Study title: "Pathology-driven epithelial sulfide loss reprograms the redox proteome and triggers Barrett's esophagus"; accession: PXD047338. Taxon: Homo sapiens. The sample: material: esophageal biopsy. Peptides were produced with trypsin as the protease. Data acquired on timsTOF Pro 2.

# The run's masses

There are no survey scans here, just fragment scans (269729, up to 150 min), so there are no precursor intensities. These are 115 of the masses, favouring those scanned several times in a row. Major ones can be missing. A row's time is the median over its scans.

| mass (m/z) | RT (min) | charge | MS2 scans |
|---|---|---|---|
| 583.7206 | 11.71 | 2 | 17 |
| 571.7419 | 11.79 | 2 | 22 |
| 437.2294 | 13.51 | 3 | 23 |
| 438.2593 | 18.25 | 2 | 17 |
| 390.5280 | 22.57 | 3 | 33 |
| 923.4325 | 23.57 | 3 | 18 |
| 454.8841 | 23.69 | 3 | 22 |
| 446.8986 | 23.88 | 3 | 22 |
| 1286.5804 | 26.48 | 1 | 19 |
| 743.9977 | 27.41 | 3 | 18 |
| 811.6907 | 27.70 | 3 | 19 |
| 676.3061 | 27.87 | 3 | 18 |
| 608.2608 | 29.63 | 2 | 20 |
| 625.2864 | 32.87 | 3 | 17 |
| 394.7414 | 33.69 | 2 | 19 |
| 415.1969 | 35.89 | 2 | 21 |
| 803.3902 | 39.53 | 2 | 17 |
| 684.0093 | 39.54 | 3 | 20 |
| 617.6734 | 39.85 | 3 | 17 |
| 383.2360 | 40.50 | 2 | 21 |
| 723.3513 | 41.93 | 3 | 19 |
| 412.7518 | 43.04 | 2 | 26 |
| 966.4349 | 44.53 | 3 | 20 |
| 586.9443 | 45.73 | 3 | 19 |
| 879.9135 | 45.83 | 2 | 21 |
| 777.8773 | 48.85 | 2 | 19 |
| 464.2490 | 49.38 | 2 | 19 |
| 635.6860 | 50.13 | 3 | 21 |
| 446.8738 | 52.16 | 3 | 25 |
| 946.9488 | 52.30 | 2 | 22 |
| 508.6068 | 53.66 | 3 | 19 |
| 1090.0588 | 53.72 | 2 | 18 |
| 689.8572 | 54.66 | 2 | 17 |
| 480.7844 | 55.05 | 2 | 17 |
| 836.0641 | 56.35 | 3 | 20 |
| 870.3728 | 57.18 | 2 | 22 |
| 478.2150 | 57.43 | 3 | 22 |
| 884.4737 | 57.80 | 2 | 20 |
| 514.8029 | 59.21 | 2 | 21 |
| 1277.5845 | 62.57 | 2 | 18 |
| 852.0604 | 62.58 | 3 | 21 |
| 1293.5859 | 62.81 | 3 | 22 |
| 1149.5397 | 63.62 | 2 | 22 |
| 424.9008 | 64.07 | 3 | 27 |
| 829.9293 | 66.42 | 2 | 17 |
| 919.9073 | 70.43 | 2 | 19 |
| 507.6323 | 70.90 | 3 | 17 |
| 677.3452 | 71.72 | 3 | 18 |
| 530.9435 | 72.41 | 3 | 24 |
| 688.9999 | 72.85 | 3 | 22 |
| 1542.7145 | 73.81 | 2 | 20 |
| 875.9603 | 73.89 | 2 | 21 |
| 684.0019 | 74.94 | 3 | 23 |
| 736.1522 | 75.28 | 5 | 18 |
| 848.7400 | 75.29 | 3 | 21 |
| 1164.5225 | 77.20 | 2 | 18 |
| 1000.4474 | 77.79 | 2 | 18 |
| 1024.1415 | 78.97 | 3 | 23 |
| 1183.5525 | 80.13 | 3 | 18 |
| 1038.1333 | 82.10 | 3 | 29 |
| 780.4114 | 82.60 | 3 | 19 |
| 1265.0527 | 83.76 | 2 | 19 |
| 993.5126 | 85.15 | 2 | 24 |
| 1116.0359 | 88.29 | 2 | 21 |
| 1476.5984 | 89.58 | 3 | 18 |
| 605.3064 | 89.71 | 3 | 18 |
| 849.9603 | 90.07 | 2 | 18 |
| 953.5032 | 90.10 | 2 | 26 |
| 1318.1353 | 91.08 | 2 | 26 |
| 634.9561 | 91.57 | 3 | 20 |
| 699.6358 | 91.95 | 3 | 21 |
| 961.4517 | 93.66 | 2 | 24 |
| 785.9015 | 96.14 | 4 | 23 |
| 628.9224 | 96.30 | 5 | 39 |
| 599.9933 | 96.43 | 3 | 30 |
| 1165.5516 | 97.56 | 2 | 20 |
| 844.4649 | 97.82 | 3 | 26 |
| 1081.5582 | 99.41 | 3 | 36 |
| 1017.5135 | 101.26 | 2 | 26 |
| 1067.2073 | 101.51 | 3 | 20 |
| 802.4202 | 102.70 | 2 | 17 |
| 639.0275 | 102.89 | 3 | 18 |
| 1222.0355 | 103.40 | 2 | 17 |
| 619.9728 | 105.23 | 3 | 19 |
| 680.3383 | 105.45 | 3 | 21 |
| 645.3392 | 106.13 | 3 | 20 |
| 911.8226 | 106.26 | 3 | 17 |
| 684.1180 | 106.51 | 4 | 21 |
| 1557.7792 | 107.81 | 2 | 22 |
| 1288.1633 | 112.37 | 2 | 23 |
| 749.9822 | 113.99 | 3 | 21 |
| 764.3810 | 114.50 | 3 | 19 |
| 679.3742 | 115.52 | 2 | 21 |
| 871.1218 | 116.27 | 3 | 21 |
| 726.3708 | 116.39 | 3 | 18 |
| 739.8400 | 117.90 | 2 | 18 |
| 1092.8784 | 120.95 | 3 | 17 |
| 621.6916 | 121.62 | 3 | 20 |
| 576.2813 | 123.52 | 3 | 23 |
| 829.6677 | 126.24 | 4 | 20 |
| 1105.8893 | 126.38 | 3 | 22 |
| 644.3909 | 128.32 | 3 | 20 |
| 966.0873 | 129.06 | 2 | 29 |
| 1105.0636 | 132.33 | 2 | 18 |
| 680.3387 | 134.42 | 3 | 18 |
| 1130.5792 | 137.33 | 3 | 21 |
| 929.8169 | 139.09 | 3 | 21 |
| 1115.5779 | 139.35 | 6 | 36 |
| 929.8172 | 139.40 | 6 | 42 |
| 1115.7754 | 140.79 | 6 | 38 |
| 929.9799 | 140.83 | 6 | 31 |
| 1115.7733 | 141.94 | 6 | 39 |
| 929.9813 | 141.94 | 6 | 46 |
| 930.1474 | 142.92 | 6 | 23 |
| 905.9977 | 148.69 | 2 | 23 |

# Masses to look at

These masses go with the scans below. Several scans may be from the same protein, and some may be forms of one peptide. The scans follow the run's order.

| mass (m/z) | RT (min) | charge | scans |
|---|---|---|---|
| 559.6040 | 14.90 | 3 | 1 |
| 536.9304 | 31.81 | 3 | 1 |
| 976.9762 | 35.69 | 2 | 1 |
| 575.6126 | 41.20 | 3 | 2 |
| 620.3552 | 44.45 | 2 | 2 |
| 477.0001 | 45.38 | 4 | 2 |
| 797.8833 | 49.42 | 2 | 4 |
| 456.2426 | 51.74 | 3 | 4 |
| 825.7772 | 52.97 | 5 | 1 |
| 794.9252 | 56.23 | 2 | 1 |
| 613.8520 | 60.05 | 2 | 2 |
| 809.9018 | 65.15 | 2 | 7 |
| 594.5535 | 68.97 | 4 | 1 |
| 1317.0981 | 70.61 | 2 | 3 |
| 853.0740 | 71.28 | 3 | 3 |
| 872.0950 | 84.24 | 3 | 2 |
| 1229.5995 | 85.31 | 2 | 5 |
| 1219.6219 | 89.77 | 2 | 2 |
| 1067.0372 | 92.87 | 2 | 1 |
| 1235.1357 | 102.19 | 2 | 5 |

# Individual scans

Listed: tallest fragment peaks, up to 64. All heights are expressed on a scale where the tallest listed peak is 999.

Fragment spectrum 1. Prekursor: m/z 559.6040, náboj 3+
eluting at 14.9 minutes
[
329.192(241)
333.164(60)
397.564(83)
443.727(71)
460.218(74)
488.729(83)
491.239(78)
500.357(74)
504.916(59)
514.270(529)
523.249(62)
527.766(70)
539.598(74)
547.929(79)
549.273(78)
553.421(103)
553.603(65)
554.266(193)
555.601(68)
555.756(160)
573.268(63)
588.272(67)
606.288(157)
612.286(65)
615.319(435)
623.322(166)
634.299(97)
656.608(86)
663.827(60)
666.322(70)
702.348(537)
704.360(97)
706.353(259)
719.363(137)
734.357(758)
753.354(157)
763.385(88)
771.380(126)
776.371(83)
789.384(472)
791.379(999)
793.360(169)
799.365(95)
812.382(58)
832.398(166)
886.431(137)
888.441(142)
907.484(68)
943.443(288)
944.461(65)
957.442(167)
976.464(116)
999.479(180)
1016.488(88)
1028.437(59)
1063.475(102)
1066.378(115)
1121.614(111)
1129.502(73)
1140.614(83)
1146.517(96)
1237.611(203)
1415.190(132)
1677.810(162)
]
Peptide call: FRTGSGQGPSSTGQPGR, firm
Peak assignments:
  329.192 y3
  514.270 y5
  615.319 y6
  702.348 y7
  789.384 y8
  886.431 y9
  443.727 y9++
  943.443 y10
  549.273 b5
  606.288 b6
  734.357 b7
  791.379 b8
  888.441 b9
  771.380 y8-H2O
  957.442 b10-H2O
  1146.517 b12-NH3
  573.268 b12-H2O++
  763.385 a8
  553.603 parent-H2O+++

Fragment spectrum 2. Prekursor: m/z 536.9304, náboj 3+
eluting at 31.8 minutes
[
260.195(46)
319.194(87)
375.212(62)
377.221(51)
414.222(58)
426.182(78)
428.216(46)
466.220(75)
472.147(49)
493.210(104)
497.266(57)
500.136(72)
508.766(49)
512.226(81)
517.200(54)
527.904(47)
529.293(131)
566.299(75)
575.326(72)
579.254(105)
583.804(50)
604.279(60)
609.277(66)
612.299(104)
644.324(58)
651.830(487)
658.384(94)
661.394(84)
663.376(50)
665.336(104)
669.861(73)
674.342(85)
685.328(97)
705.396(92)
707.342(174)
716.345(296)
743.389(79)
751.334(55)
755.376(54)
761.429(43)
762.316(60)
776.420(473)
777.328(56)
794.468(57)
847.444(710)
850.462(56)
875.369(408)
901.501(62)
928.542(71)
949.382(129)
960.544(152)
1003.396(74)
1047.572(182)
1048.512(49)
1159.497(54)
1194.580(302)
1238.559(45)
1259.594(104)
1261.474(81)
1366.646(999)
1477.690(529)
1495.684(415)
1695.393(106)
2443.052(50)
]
Peptide call: LEGDM[Oxidation]SLADKDVTAK, firm
Peak assignments:
  319.194 y3
  661.394 y6
  776.420 y7
  847.444 y8
  960.544 y9
  1047.572 y10
  1194.580 y11
  1366.646 y13
  1495.684 y14
  1477.690 y14-H2O

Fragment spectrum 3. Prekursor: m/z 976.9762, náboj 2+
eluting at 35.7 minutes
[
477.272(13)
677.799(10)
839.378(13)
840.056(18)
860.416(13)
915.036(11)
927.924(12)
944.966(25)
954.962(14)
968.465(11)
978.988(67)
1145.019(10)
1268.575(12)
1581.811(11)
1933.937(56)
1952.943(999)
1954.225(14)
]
Peptide call: LEGDLSLADKDM[Oxidation]TAKDSK, tentative
Peak assignments:
  477.272 y4
  860.416 b16++
  968.465 parent-NH3++
  1952.943 parent

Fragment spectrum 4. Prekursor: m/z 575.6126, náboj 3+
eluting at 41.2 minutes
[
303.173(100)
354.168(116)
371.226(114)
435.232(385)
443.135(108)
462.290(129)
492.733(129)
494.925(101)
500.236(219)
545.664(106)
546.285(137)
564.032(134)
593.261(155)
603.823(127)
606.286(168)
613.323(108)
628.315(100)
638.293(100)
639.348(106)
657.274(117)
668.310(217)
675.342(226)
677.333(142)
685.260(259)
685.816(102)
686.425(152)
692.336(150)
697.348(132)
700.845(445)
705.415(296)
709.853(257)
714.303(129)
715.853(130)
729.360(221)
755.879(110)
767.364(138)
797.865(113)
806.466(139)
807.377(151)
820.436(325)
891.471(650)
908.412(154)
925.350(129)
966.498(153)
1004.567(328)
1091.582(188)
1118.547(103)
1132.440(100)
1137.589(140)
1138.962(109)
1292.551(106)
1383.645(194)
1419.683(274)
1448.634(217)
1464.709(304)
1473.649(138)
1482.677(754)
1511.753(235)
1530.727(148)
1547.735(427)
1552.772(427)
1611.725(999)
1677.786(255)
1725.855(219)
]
Peptide call: LEEDM[Oxidation]SLADKDLTTK, firm
Peak assignments:
  462.290 y4
  705.415 y6
  820.436 y7
  891.471 y8
  1004.567 y9
  1091.582 y10
  677.333 y12++
  1482.677 y13
  1611.725 y14
  668.310 y12-H2O++
  1464.709 y13-H2O
  1547.735 y14-CH4SO
  797.865 y14-NH3++
  354.168 b3-H2O

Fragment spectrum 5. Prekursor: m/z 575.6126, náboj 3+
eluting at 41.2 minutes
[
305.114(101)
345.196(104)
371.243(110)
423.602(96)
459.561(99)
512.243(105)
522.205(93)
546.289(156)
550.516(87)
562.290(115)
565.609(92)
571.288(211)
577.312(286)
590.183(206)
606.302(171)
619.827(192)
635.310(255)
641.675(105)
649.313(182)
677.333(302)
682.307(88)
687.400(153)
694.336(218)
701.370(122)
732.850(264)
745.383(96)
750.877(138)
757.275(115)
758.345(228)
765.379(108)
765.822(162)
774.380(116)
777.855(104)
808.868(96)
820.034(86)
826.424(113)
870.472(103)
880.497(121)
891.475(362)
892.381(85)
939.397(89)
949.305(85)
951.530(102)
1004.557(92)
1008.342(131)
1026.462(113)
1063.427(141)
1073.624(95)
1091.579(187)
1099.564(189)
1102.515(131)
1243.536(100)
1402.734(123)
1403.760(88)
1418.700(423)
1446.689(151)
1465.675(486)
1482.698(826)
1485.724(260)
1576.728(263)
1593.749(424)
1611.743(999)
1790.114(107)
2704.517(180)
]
Same precursor as scan 4 and at about the same time. The peaks in common include that scan's y8, y9, y10, y12++, y13 and y14.
Peptide call: LEEDM[Oxidation]SLADKDLTTK, firm
Peak assignments:
  577.312 y5
  891.475 y8
  1004.557 y9
  1091.579 y10
  619.827 y11++
  677.333 y12++
  1482.698 y13
  1611.743 y14
  687.400 y6-H2O
  1418.700 y13-CH4SO
  1465.675 y13-NH3
  732.850 y13-H2O++
  1593.749 y14-H2O

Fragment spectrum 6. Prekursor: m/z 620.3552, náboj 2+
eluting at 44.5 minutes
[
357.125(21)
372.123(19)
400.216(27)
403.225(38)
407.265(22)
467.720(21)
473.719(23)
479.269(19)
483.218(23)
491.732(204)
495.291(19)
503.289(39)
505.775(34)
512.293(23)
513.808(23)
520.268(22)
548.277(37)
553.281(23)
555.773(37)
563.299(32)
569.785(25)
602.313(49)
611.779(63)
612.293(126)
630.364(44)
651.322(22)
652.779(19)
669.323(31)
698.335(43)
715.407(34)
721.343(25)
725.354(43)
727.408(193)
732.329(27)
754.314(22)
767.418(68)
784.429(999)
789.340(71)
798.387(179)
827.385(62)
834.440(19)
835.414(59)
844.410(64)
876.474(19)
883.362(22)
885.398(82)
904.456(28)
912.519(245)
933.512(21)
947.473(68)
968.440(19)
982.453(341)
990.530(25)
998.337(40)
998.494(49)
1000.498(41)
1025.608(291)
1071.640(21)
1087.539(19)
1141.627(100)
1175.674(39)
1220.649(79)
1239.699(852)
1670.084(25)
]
Peptide call: VDLKGPQVEVR, firm
Peak assignments:
  403.225 y3
  630.364 y5
  727.408 y6
  784.429 y7
  912.519 y8
  1025.608 y9
  495.291 b5-H2O
  1239.699 parent

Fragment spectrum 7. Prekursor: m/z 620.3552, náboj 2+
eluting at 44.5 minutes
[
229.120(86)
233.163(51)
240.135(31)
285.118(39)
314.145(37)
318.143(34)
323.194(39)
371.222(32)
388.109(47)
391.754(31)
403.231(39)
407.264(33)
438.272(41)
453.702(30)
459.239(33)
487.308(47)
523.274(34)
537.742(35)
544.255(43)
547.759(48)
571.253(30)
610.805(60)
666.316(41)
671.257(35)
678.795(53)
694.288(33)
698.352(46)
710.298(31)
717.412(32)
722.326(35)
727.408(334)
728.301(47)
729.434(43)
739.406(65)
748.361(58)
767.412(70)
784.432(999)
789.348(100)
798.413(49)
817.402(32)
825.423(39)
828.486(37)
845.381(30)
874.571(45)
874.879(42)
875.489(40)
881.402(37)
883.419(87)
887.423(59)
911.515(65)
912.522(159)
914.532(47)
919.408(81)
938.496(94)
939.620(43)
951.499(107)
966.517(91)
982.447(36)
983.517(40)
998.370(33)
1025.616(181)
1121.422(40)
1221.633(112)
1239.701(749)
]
Same precursor as scan 6 and at about the same time. The peaks in common include scan 6's y3, y6, y7, y8 and y9.
Peptide call: VDLKGPQVEVR, firm
Peak assignments:
  403.231 y3
  727.408 y6
  784.432 y7
  912.522 y8
  1025.616 y9
  966.517 b9
  767.412 y7-NH3
  438.272 b4-H2O
  1239.701 parent

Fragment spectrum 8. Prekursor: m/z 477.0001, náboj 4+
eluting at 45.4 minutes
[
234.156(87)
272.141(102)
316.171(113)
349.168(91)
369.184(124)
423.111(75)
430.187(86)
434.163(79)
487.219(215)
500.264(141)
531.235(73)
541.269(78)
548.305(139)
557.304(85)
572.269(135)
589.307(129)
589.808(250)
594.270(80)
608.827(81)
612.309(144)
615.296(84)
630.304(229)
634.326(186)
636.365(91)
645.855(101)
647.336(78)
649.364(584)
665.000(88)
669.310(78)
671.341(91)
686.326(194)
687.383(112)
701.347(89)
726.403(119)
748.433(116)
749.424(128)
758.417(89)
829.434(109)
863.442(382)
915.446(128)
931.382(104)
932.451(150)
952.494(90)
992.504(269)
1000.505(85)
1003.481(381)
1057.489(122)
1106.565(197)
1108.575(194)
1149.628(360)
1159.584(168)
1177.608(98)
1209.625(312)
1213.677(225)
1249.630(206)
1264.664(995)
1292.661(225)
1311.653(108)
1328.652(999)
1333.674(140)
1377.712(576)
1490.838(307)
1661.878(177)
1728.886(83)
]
Peptide call: LEGDLSLADKDVTAKDSK, firm
Peak assignments:
  349.168 y3
  548.305 y5
  649.364 y6
  748.433 y7
  863.442 y8
  1106.565 y10
  1177.608 y11
  589.307 y11++
  645.855 y12++
  1377.712 y13
  615.296 b6
  316.171 y6-H2O++
  1159.584 y11-H2O

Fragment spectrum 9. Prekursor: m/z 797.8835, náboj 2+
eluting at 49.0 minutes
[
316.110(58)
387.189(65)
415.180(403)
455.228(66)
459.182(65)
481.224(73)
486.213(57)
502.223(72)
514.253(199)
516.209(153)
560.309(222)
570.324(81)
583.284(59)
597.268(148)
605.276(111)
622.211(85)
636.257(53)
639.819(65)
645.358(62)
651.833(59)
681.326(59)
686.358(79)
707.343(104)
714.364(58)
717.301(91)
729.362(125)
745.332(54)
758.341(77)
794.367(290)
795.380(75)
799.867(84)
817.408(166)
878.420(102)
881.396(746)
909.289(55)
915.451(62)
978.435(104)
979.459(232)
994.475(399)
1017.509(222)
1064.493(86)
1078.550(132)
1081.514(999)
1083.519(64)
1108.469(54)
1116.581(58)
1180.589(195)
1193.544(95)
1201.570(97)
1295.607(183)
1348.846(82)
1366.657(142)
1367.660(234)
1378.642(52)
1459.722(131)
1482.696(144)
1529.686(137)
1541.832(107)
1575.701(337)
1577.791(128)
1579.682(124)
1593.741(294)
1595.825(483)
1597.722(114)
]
Peptide call: VEADVSLSSM[Oxidation]QGDLK, firm
Peak assignments:
  560.309 y5
  707.343 y6
  794.367 y7
  881.396 y8
  994.475 y9
  1081.514 y10
  1180.589 y11
  1295.607 y12
  1366.657 y13
  415.180 b4
  514.253 b5
  714.364 b7
  1064.493 y10-NH3
  1116.581 y11-CH4SO
  387.189 a4
  316.110 EAD internal
  1367.660 y13 M+1

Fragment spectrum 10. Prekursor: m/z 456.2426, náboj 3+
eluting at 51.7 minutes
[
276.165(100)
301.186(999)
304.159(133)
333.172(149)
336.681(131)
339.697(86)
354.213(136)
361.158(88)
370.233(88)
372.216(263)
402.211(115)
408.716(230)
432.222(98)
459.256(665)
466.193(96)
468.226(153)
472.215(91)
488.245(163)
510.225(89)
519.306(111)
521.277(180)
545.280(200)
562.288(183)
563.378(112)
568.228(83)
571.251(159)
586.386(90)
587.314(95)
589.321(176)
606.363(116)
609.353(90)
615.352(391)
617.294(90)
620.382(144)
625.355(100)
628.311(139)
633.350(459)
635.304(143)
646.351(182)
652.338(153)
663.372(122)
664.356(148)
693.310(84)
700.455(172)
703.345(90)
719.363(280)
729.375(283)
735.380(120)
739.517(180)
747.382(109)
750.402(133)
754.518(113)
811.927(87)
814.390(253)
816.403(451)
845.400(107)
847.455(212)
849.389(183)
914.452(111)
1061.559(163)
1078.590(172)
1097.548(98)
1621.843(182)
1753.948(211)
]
Peptide call: FKM[Oxidation]PLFGASAPGK, good
Peak assignments:
  301.186 y3
  459.256 y5
  587.314 y7
  847.455 y9
  633.350 b5
  354.213 y4-H2O

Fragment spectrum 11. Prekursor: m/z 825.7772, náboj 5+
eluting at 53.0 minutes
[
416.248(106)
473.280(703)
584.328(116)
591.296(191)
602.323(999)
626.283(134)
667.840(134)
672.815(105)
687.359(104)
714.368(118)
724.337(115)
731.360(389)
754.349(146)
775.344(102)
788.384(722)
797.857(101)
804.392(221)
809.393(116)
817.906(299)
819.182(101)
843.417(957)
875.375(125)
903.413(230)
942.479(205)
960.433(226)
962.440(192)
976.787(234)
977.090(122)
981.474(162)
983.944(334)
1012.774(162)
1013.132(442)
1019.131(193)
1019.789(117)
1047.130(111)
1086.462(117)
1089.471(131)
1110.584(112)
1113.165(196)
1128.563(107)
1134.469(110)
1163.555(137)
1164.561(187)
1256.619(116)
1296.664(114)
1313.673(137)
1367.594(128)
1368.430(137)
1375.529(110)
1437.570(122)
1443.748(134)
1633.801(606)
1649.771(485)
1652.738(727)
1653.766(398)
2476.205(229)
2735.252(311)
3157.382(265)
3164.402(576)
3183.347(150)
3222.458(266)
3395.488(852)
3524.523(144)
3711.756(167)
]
Peptide call: AGTGLKGEEVEGAGWM[Oxidation]PGREPTTHAEAQGDEGDGEEGLQR, good
Peak assignments:
  473.280 y4
  602.323 y5
  731.360 y6
  788.384 y7
  903.413 y8
  960.433 y9
  1089.471 y10
  3183.347 y30
  714.368 b8
  843.417 b9
  942.479 b10
  1128.563 b12
  1256.619 b14
  1164.561 b23++
  3222.458 b32
  1113.165 b33+++
  591.296 b13-H2O++

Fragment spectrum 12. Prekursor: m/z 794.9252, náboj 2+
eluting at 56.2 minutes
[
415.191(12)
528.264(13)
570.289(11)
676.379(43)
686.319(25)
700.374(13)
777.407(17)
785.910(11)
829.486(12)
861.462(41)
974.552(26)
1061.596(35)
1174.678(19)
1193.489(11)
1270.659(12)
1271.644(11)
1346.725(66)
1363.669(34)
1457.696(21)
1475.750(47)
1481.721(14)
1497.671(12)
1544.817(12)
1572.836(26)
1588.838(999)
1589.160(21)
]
Peptide call: unidentified

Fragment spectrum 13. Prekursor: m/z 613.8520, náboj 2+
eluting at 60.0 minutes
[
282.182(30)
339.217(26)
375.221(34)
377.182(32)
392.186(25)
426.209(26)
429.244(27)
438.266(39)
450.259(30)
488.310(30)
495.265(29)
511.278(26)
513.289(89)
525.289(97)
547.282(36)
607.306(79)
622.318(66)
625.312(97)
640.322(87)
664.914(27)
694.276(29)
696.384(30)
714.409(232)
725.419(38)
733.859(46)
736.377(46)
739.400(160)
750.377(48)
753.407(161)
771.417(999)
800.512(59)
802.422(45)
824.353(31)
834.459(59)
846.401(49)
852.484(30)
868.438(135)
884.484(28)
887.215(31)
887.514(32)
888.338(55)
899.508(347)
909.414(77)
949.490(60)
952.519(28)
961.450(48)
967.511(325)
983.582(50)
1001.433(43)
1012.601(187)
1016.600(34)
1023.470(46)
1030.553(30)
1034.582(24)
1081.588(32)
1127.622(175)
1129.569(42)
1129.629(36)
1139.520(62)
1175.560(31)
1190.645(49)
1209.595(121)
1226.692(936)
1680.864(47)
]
Peptide call: VDLKGPEIDIK, firm
Peak assignments:
  375.221 y3
  488.310 y4
  714.409 y6
  771.417 y7
  899.508 y8
  450.259 y8++
  1012.601 y9
  1127.622 y10
  739.400 b7
  852.484 b8
  967.511 b9
  696.384 y6-H2O
  753.407 y7-H2O
  438.266 b4-H2O
  834.459 b8-H2O
  949.490 b9-H2O
  1226.692 parent

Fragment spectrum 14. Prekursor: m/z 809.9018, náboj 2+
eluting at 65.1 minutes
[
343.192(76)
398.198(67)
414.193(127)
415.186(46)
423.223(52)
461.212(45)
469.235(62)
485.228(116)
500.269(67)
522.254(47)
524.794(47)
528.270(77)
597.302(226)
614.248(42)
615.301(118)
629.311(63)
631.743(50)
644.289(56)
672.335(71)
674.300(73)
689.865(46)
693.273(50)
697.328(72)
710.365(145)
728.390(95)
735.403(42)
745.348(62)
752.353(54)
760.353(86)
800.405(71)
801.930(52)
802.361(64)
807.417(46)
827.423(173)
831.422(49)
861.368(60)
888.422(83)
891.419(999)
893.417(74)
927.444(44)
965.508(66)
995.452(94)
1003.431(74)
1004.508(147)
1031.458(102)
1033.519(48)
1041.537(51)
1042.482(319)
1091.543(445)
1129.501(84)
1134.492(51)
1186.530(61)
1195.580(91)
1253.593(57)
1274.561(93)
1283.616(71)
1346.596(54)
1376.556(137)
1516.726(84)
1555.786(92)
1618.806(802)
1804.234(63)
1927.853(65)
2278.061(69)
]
Peptide call: no peptide assigned

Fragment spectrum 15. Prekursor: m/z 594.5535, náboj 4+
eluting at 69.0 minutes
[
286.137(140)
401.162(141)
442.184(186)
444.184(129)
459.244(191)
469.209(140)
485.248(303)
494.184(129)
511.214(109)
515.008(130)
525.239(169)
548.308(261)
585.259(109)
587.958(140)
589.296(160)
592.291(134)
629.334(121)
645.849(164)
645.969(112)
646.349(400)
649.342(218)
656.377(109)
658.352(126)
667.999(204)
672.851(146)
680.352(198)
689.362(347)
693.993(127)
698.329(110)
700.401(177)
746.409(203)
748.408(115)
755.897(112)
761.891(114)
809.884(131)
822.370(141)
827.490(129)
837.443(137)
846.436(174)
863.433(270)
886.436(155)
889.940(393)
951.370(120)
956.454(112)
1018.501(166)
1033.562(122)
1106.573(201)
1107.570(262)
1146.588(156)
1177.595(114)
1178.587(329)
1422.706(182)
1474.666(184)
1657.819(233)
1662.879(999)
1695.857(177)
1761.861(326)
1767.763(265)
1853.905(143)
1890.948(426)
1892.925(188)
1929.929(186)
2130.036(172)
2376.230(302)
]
Peptide call: LDGAQLDGDLSLADKDVTAKDSK, firm
Peak assignments:
  548.308 y5
  649.342 y6
  748.408 y7
  863.433 y8
  1106.573 y10
  1177.595 y11
  589.296 y11++
  645.849 y12++
  689.362 y13++
  1662.879 y16
  1890.948 y18
  286.137 b3
  459.244 y4-H2O
  846.436 y8-NH3
  680.352 y13-H2O++
  2130.036 y21-NH3
  401.162 LDGD internal
  1107.570 y10 M+1

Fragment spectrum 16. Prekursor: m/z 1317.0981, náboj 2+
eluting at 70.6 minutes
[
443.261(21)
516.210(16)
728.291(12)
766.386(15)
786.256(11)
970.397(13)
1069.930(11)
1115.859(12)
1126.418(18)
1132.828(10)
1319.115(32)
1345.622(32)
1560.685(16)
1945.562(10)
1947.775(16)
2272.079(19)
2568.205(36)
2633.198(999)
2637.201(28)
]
Peptide call: M[Oxidation]DVTAPDVEVSQPSM[Oxidation]EVDVEAPGAK, tentative
Peak assignments:
  443.261 y5
  1345.622 y13
  2272.079 y22
  516.210 b5-H2O
  728.291 b7-H2O
  2633.198 parent

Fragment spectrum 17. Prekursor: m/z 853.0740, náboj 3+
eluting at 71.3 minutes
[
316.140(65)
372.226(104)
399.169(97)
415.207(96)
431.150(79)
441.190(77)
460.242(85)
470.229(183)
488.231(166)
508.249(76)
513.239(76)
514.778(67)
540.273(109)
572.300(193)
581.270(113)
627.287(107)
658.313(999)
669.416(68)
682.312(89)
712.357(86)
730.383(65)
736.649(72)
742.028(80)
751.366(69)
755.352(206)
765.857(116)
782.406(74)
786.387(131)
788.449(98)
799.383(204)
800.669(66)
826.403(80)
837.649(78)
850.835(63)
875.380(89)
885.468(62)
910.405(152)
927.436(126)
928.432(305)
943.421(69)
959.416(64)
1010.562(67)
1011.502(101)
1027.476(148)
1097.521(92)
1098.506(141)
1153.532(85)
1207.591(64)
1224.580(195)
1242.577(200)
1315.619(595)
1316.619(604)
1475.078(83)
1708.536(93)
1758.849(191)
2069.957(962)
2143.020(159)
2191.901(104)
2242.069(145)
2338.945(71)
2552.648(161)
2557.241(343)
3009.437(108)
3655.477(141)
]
Peptide call: TDVTAPDVEVSQPGM[Oxidation]EVDVEAPGAK, good
Peak assignments:
  372.226 y4
  572.300 y6
  786.387 y8
  885.468 y9
  581.270 y11++
  1315.619 y13
  658.313 y13++
  765.857 y15++
  1758.849 y17
  2069.957 y20
  2242.069 y22
  488.231 b5
  799.383 b8
  928.432 b9
  1027.476 b10
  1242.577 b12
  470.229 b5-H2O
  682.312 b7-H2O
  910.405 b9-H2O
  1224.580 b12-H2O
  460.242 a5
  1316.619 y13 M+1

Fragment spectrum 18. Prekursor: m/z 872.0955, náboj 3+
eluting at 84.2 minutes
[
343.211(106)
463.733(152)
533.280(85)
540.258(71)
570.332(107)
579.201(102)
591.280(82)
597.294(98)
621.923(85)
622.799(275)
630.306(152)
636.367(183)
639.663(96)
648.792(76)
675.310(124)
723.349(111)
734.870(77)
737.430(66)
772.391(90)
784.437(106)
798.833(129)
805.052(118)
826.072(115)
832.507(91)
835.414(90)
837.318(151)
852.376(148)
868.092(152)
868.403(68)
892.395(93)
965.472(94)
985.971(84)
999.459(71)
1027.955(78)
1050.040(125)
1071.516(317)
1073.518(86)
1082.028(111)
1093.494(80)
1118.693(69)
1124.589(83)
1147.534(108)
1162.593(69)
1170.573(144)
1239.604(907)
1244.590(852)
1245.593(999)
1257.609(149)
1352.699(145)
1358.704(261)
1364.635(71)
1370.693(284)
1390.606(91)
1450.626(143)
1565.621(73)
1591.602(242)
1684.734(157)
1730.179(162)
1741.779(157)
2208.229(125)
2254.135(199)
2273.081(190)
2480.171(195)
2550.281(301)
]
Peptide call: VEM[Oxidation]RVPDVEVSLPSM[Oxidation]EVDVQAPR, good
Peak assignments:
  343.211 y3
  570.332 y5
  784.437 y7
  1147.534 y10
  1244.590 y11
  622.799 y11++
  772.391 y14++
  1071.516 b9
  1170.573 b10
  1257.609 b11
  1370.693 b12
  965.472 b17++
  1239.604 b11-H2O
  1352.699 b12-H2O
  1245.593 y11 M+1

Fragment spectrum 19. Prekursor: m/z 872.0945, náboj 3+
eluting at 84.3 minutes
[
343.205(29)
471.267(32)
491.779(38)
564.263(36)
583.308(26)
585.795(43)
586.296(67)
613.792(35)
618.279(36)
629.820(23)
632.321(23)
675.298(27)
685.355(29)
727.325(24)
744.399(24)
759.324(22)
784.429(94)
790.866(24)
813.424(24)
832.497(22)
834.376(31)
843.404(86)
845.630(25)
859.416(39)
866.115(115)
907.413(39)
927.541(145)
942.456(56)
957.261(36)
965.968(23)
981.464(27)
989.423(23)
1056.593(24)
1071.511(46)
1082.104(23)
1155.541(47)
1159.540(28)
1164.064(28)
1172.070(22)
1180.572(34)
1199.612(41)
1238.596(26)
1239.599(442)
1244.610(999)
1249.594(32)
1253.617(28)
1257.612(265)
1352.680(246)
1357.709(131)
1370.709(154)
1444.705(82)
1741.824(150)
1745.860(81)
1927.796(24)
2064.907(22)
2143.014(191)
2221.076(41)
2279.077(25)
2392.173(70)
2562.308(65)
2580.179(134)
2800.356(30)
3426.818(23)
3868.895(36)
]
Same precursor as scan 18 and at about the same time. Shared peaks include that scan's b9, b11, b12, y3, y7 and y11.
Peptide call: VEM[Oxidation]RVPDVEVSLPSM[Oxidation]EVDVQAPR, firm
Peak assignments:
  343.205 y3
  471.267 y4
  685.355 y6
  784.429 y7
  1244.610 y11
  1444.705 y13
  843.404 b7
  942.456 b8
  1071.511 b9
  585.795 b10++
  1257.612 b11
  1370.709 b12
  1172.070 b21++
  613.792 y11-H2O++
  1249.594 y22-NH3++
  1239.599 b11-H2O
  1352.680 b12-H2O
  907.413 b16-NH3++

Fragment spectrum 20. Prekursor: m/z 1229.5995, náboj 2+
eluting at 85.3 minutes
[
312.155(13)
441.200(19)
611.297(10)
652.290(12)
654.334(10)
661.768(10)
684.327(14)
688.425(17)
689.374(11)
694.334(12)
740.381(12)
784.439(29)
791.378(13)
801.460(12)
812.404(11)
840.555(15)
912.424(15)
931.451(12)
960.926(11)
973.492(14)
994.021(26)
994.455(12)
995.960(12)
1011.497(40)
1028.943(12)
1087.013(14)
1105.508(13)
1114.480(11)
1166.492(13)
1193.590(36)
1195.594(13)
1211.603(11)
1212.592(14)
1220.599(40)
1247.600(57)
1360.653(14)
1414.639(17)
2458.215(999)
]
Peptide call: AEVTAPDVEVSLPSM[Oxidation]EVDVQAQK, tentative
Peak assignments:
  1247.600 y11
  1360.653 y12
  684.327 b7
  912.424 b9
  1011.497 b10
  1211.603 b12
  1193.590 b12-H2O
  1220.599 parent-H2O++

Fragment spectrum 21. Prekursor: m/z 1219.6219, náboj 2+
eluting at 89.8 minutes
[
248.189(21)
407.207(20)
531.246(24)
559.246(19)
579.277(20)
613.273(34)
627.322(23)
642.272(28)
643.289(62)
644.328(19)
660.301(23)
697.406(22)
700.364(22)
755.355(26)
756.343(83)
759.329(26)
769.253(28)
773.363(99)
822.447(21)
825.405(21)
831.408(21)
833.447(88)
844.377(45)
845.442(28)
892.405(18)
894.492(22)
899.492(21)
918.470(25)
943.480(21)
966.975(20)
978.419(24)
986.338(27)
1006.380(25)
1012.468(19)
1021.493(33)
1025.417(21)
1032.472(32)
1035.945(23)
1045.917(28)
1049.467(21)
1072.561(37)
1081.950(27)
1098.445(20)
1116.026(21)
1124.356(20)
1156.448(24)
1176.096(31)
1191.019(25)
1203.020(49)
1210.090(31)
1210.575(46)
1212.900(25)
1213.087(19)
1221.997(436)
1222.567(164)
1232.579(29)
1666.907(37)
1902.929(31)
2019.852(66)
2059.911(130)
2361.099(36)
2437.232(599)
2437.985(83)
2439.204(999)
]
Peptide call: NTDISIEPPSAQLEVQAGQVDVK, tentative
Peak assignments:
  1072.561 y10
  833.447 y16++
  531.246 b5
  644.328 b6
  773.363 b7
  755.355 b7-H2O
  756.343 b7-NH3

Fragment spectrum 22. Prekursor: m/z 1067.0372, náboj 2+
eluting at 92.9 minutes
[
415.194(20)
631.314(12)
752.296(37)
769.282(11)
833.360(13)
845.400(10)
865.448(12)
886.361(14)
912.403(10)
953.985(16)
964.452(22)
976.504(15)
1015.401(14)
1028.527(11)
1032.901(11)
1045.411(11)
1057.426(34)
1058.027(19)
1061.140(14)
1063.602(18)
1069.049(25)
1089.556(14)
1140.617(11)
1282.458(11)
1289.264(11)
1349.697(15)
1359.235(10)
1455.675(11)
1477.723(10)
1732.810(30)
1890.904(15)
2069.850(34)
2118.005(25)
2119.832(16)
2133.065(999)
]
Peptide call: LDGAWLEGDLSVADKDVTTK, tentative
Peak assignments:
  1477.723 y14
  1058.027 parent-H2O++
  2133.065 parent

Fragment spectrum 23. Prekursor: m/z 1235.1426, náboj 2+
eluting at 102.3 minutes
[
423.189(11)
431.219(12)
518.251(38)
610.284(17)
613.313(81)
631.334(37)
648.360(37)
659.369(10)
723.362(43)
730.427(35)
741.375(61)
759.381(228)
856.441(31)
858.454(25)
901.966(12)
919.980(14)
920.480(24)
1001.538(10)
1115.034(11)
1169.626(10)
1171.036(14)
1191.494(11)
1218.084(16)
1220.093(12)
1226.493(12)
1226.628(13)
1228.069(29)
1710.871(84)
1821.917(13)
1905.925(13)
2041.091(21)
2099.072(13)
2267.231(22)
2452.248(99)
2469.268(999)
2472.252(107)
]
Peptide call: TTDLSIQPPSTDLELQAGQLDVK, good
Peak assignments:
  659.369 y6
  858.454 y8
  1710.871 y16
  919.980 y17++
  431.219 b4
  518.251 b5
  631.334 b6
  759.381 b7
  856.441 b8
  1821.917 y17-NH3
  613.313 b6-H2O
  741.375 b7-H2O
  1226.628 parent-NH3++
  2469.268 parent
  920.480 y17++ M+1

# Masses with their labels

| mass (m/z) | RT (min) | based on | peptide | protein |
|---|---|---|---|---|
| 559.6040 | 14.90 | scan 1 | FRTGSGQGPSSTGQPGR | AHNAK2 |
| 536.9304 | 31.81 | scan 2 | LEGDM[Oxidation]SLADKDVTAK | AHNAK2 |
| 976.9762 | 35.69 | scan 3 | LEGDLSLADKDM[Oxidation]TAKDSK (uncertain) | AHNAK2, if the peptide is right |
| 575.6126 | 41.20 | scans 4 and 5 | LEEDM[Oxidation]SLADKDLTTK | AHNAK2 |
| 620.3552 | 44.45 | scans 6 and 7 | VDLKGPQVEVR | AHNAK2 |
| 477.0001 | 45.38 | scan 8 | LEGDLSLADKDVTAKDSK | AHNAK2 |
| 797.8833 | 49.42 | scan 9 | VEADVSLSSM[Oxidation]QGDLK | AHNAK2 |
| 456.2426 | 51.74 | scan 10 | FKM[Oxidation]PLFGASAPGK | AHNAK2 |
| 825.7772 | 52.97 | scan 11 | AGTGLKGEEVEGAGWM[Oxidation]PGREPTTHAEAQGDEGDGEEGLQR | AHNAK2 |
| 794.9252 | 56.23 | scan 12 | no label | - |
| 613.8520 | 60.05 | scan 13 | VDLKGPEIDIK | AHNAK2 |
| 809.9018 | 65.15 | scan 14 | no label | - |
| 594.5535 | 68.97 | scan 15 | LDGAQLDGDLSLADKDVTAKDSK | AHNAK2 |
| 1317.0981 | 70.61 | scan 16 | M[Oxidation]DVTAPDVEVSQPSM[Oxidation]EVDVEAPGAK (uncertain) | AHNAK2, if the peptide is right |
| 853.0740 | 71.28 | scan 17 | TDVTAPDVEVSQPGM[Oxidation]EVDVEAPGAK | AHNAK2 |
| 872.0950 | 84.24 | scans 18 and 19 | VEM[Oxidation]RVPDVEVSLPSM[Oxidation]EVDVQAPR | AHNAK2 |
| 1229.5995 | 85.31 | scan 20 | AEVTAPDVEVSLPSM[Oxidation]EVDVQAQK (uncertain) | AHNAK2, if the peptide is right |
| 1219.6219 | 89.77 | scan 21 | NTDISIEPPSAQLEVQAGQVDVK (uncertain) | AHNAK2, if the peptide is right |
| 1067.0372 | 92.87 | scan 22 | LDGAWLEGDLSVADKDVTTK (uncertain) | AHNAK2, if the peptide is right |
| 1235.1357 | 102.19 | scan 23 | TTDLSIQPPSTDLELQAGQLDVK | AHNAK2 |

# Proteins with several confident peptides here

- Scans 1, 2, 4, 5, 6, 7, 8, 9, 10, 11, 13, 15, 17, 18, 19 and 23: 13 peptides of Protein AHNAK2 (AHNAK2, Q8IVF2). These scans cover residues 328-344, 523-562, 680-692, 863-877, 980-997, 1259-1269, 1305-1327, 1373-1395, 1424-1434, 1475-1489, 2105-2127, 2300-2314 and 3095-3119 of its 5795 residues. Scans 3, 16, 20, 21 and 22 may belong here too.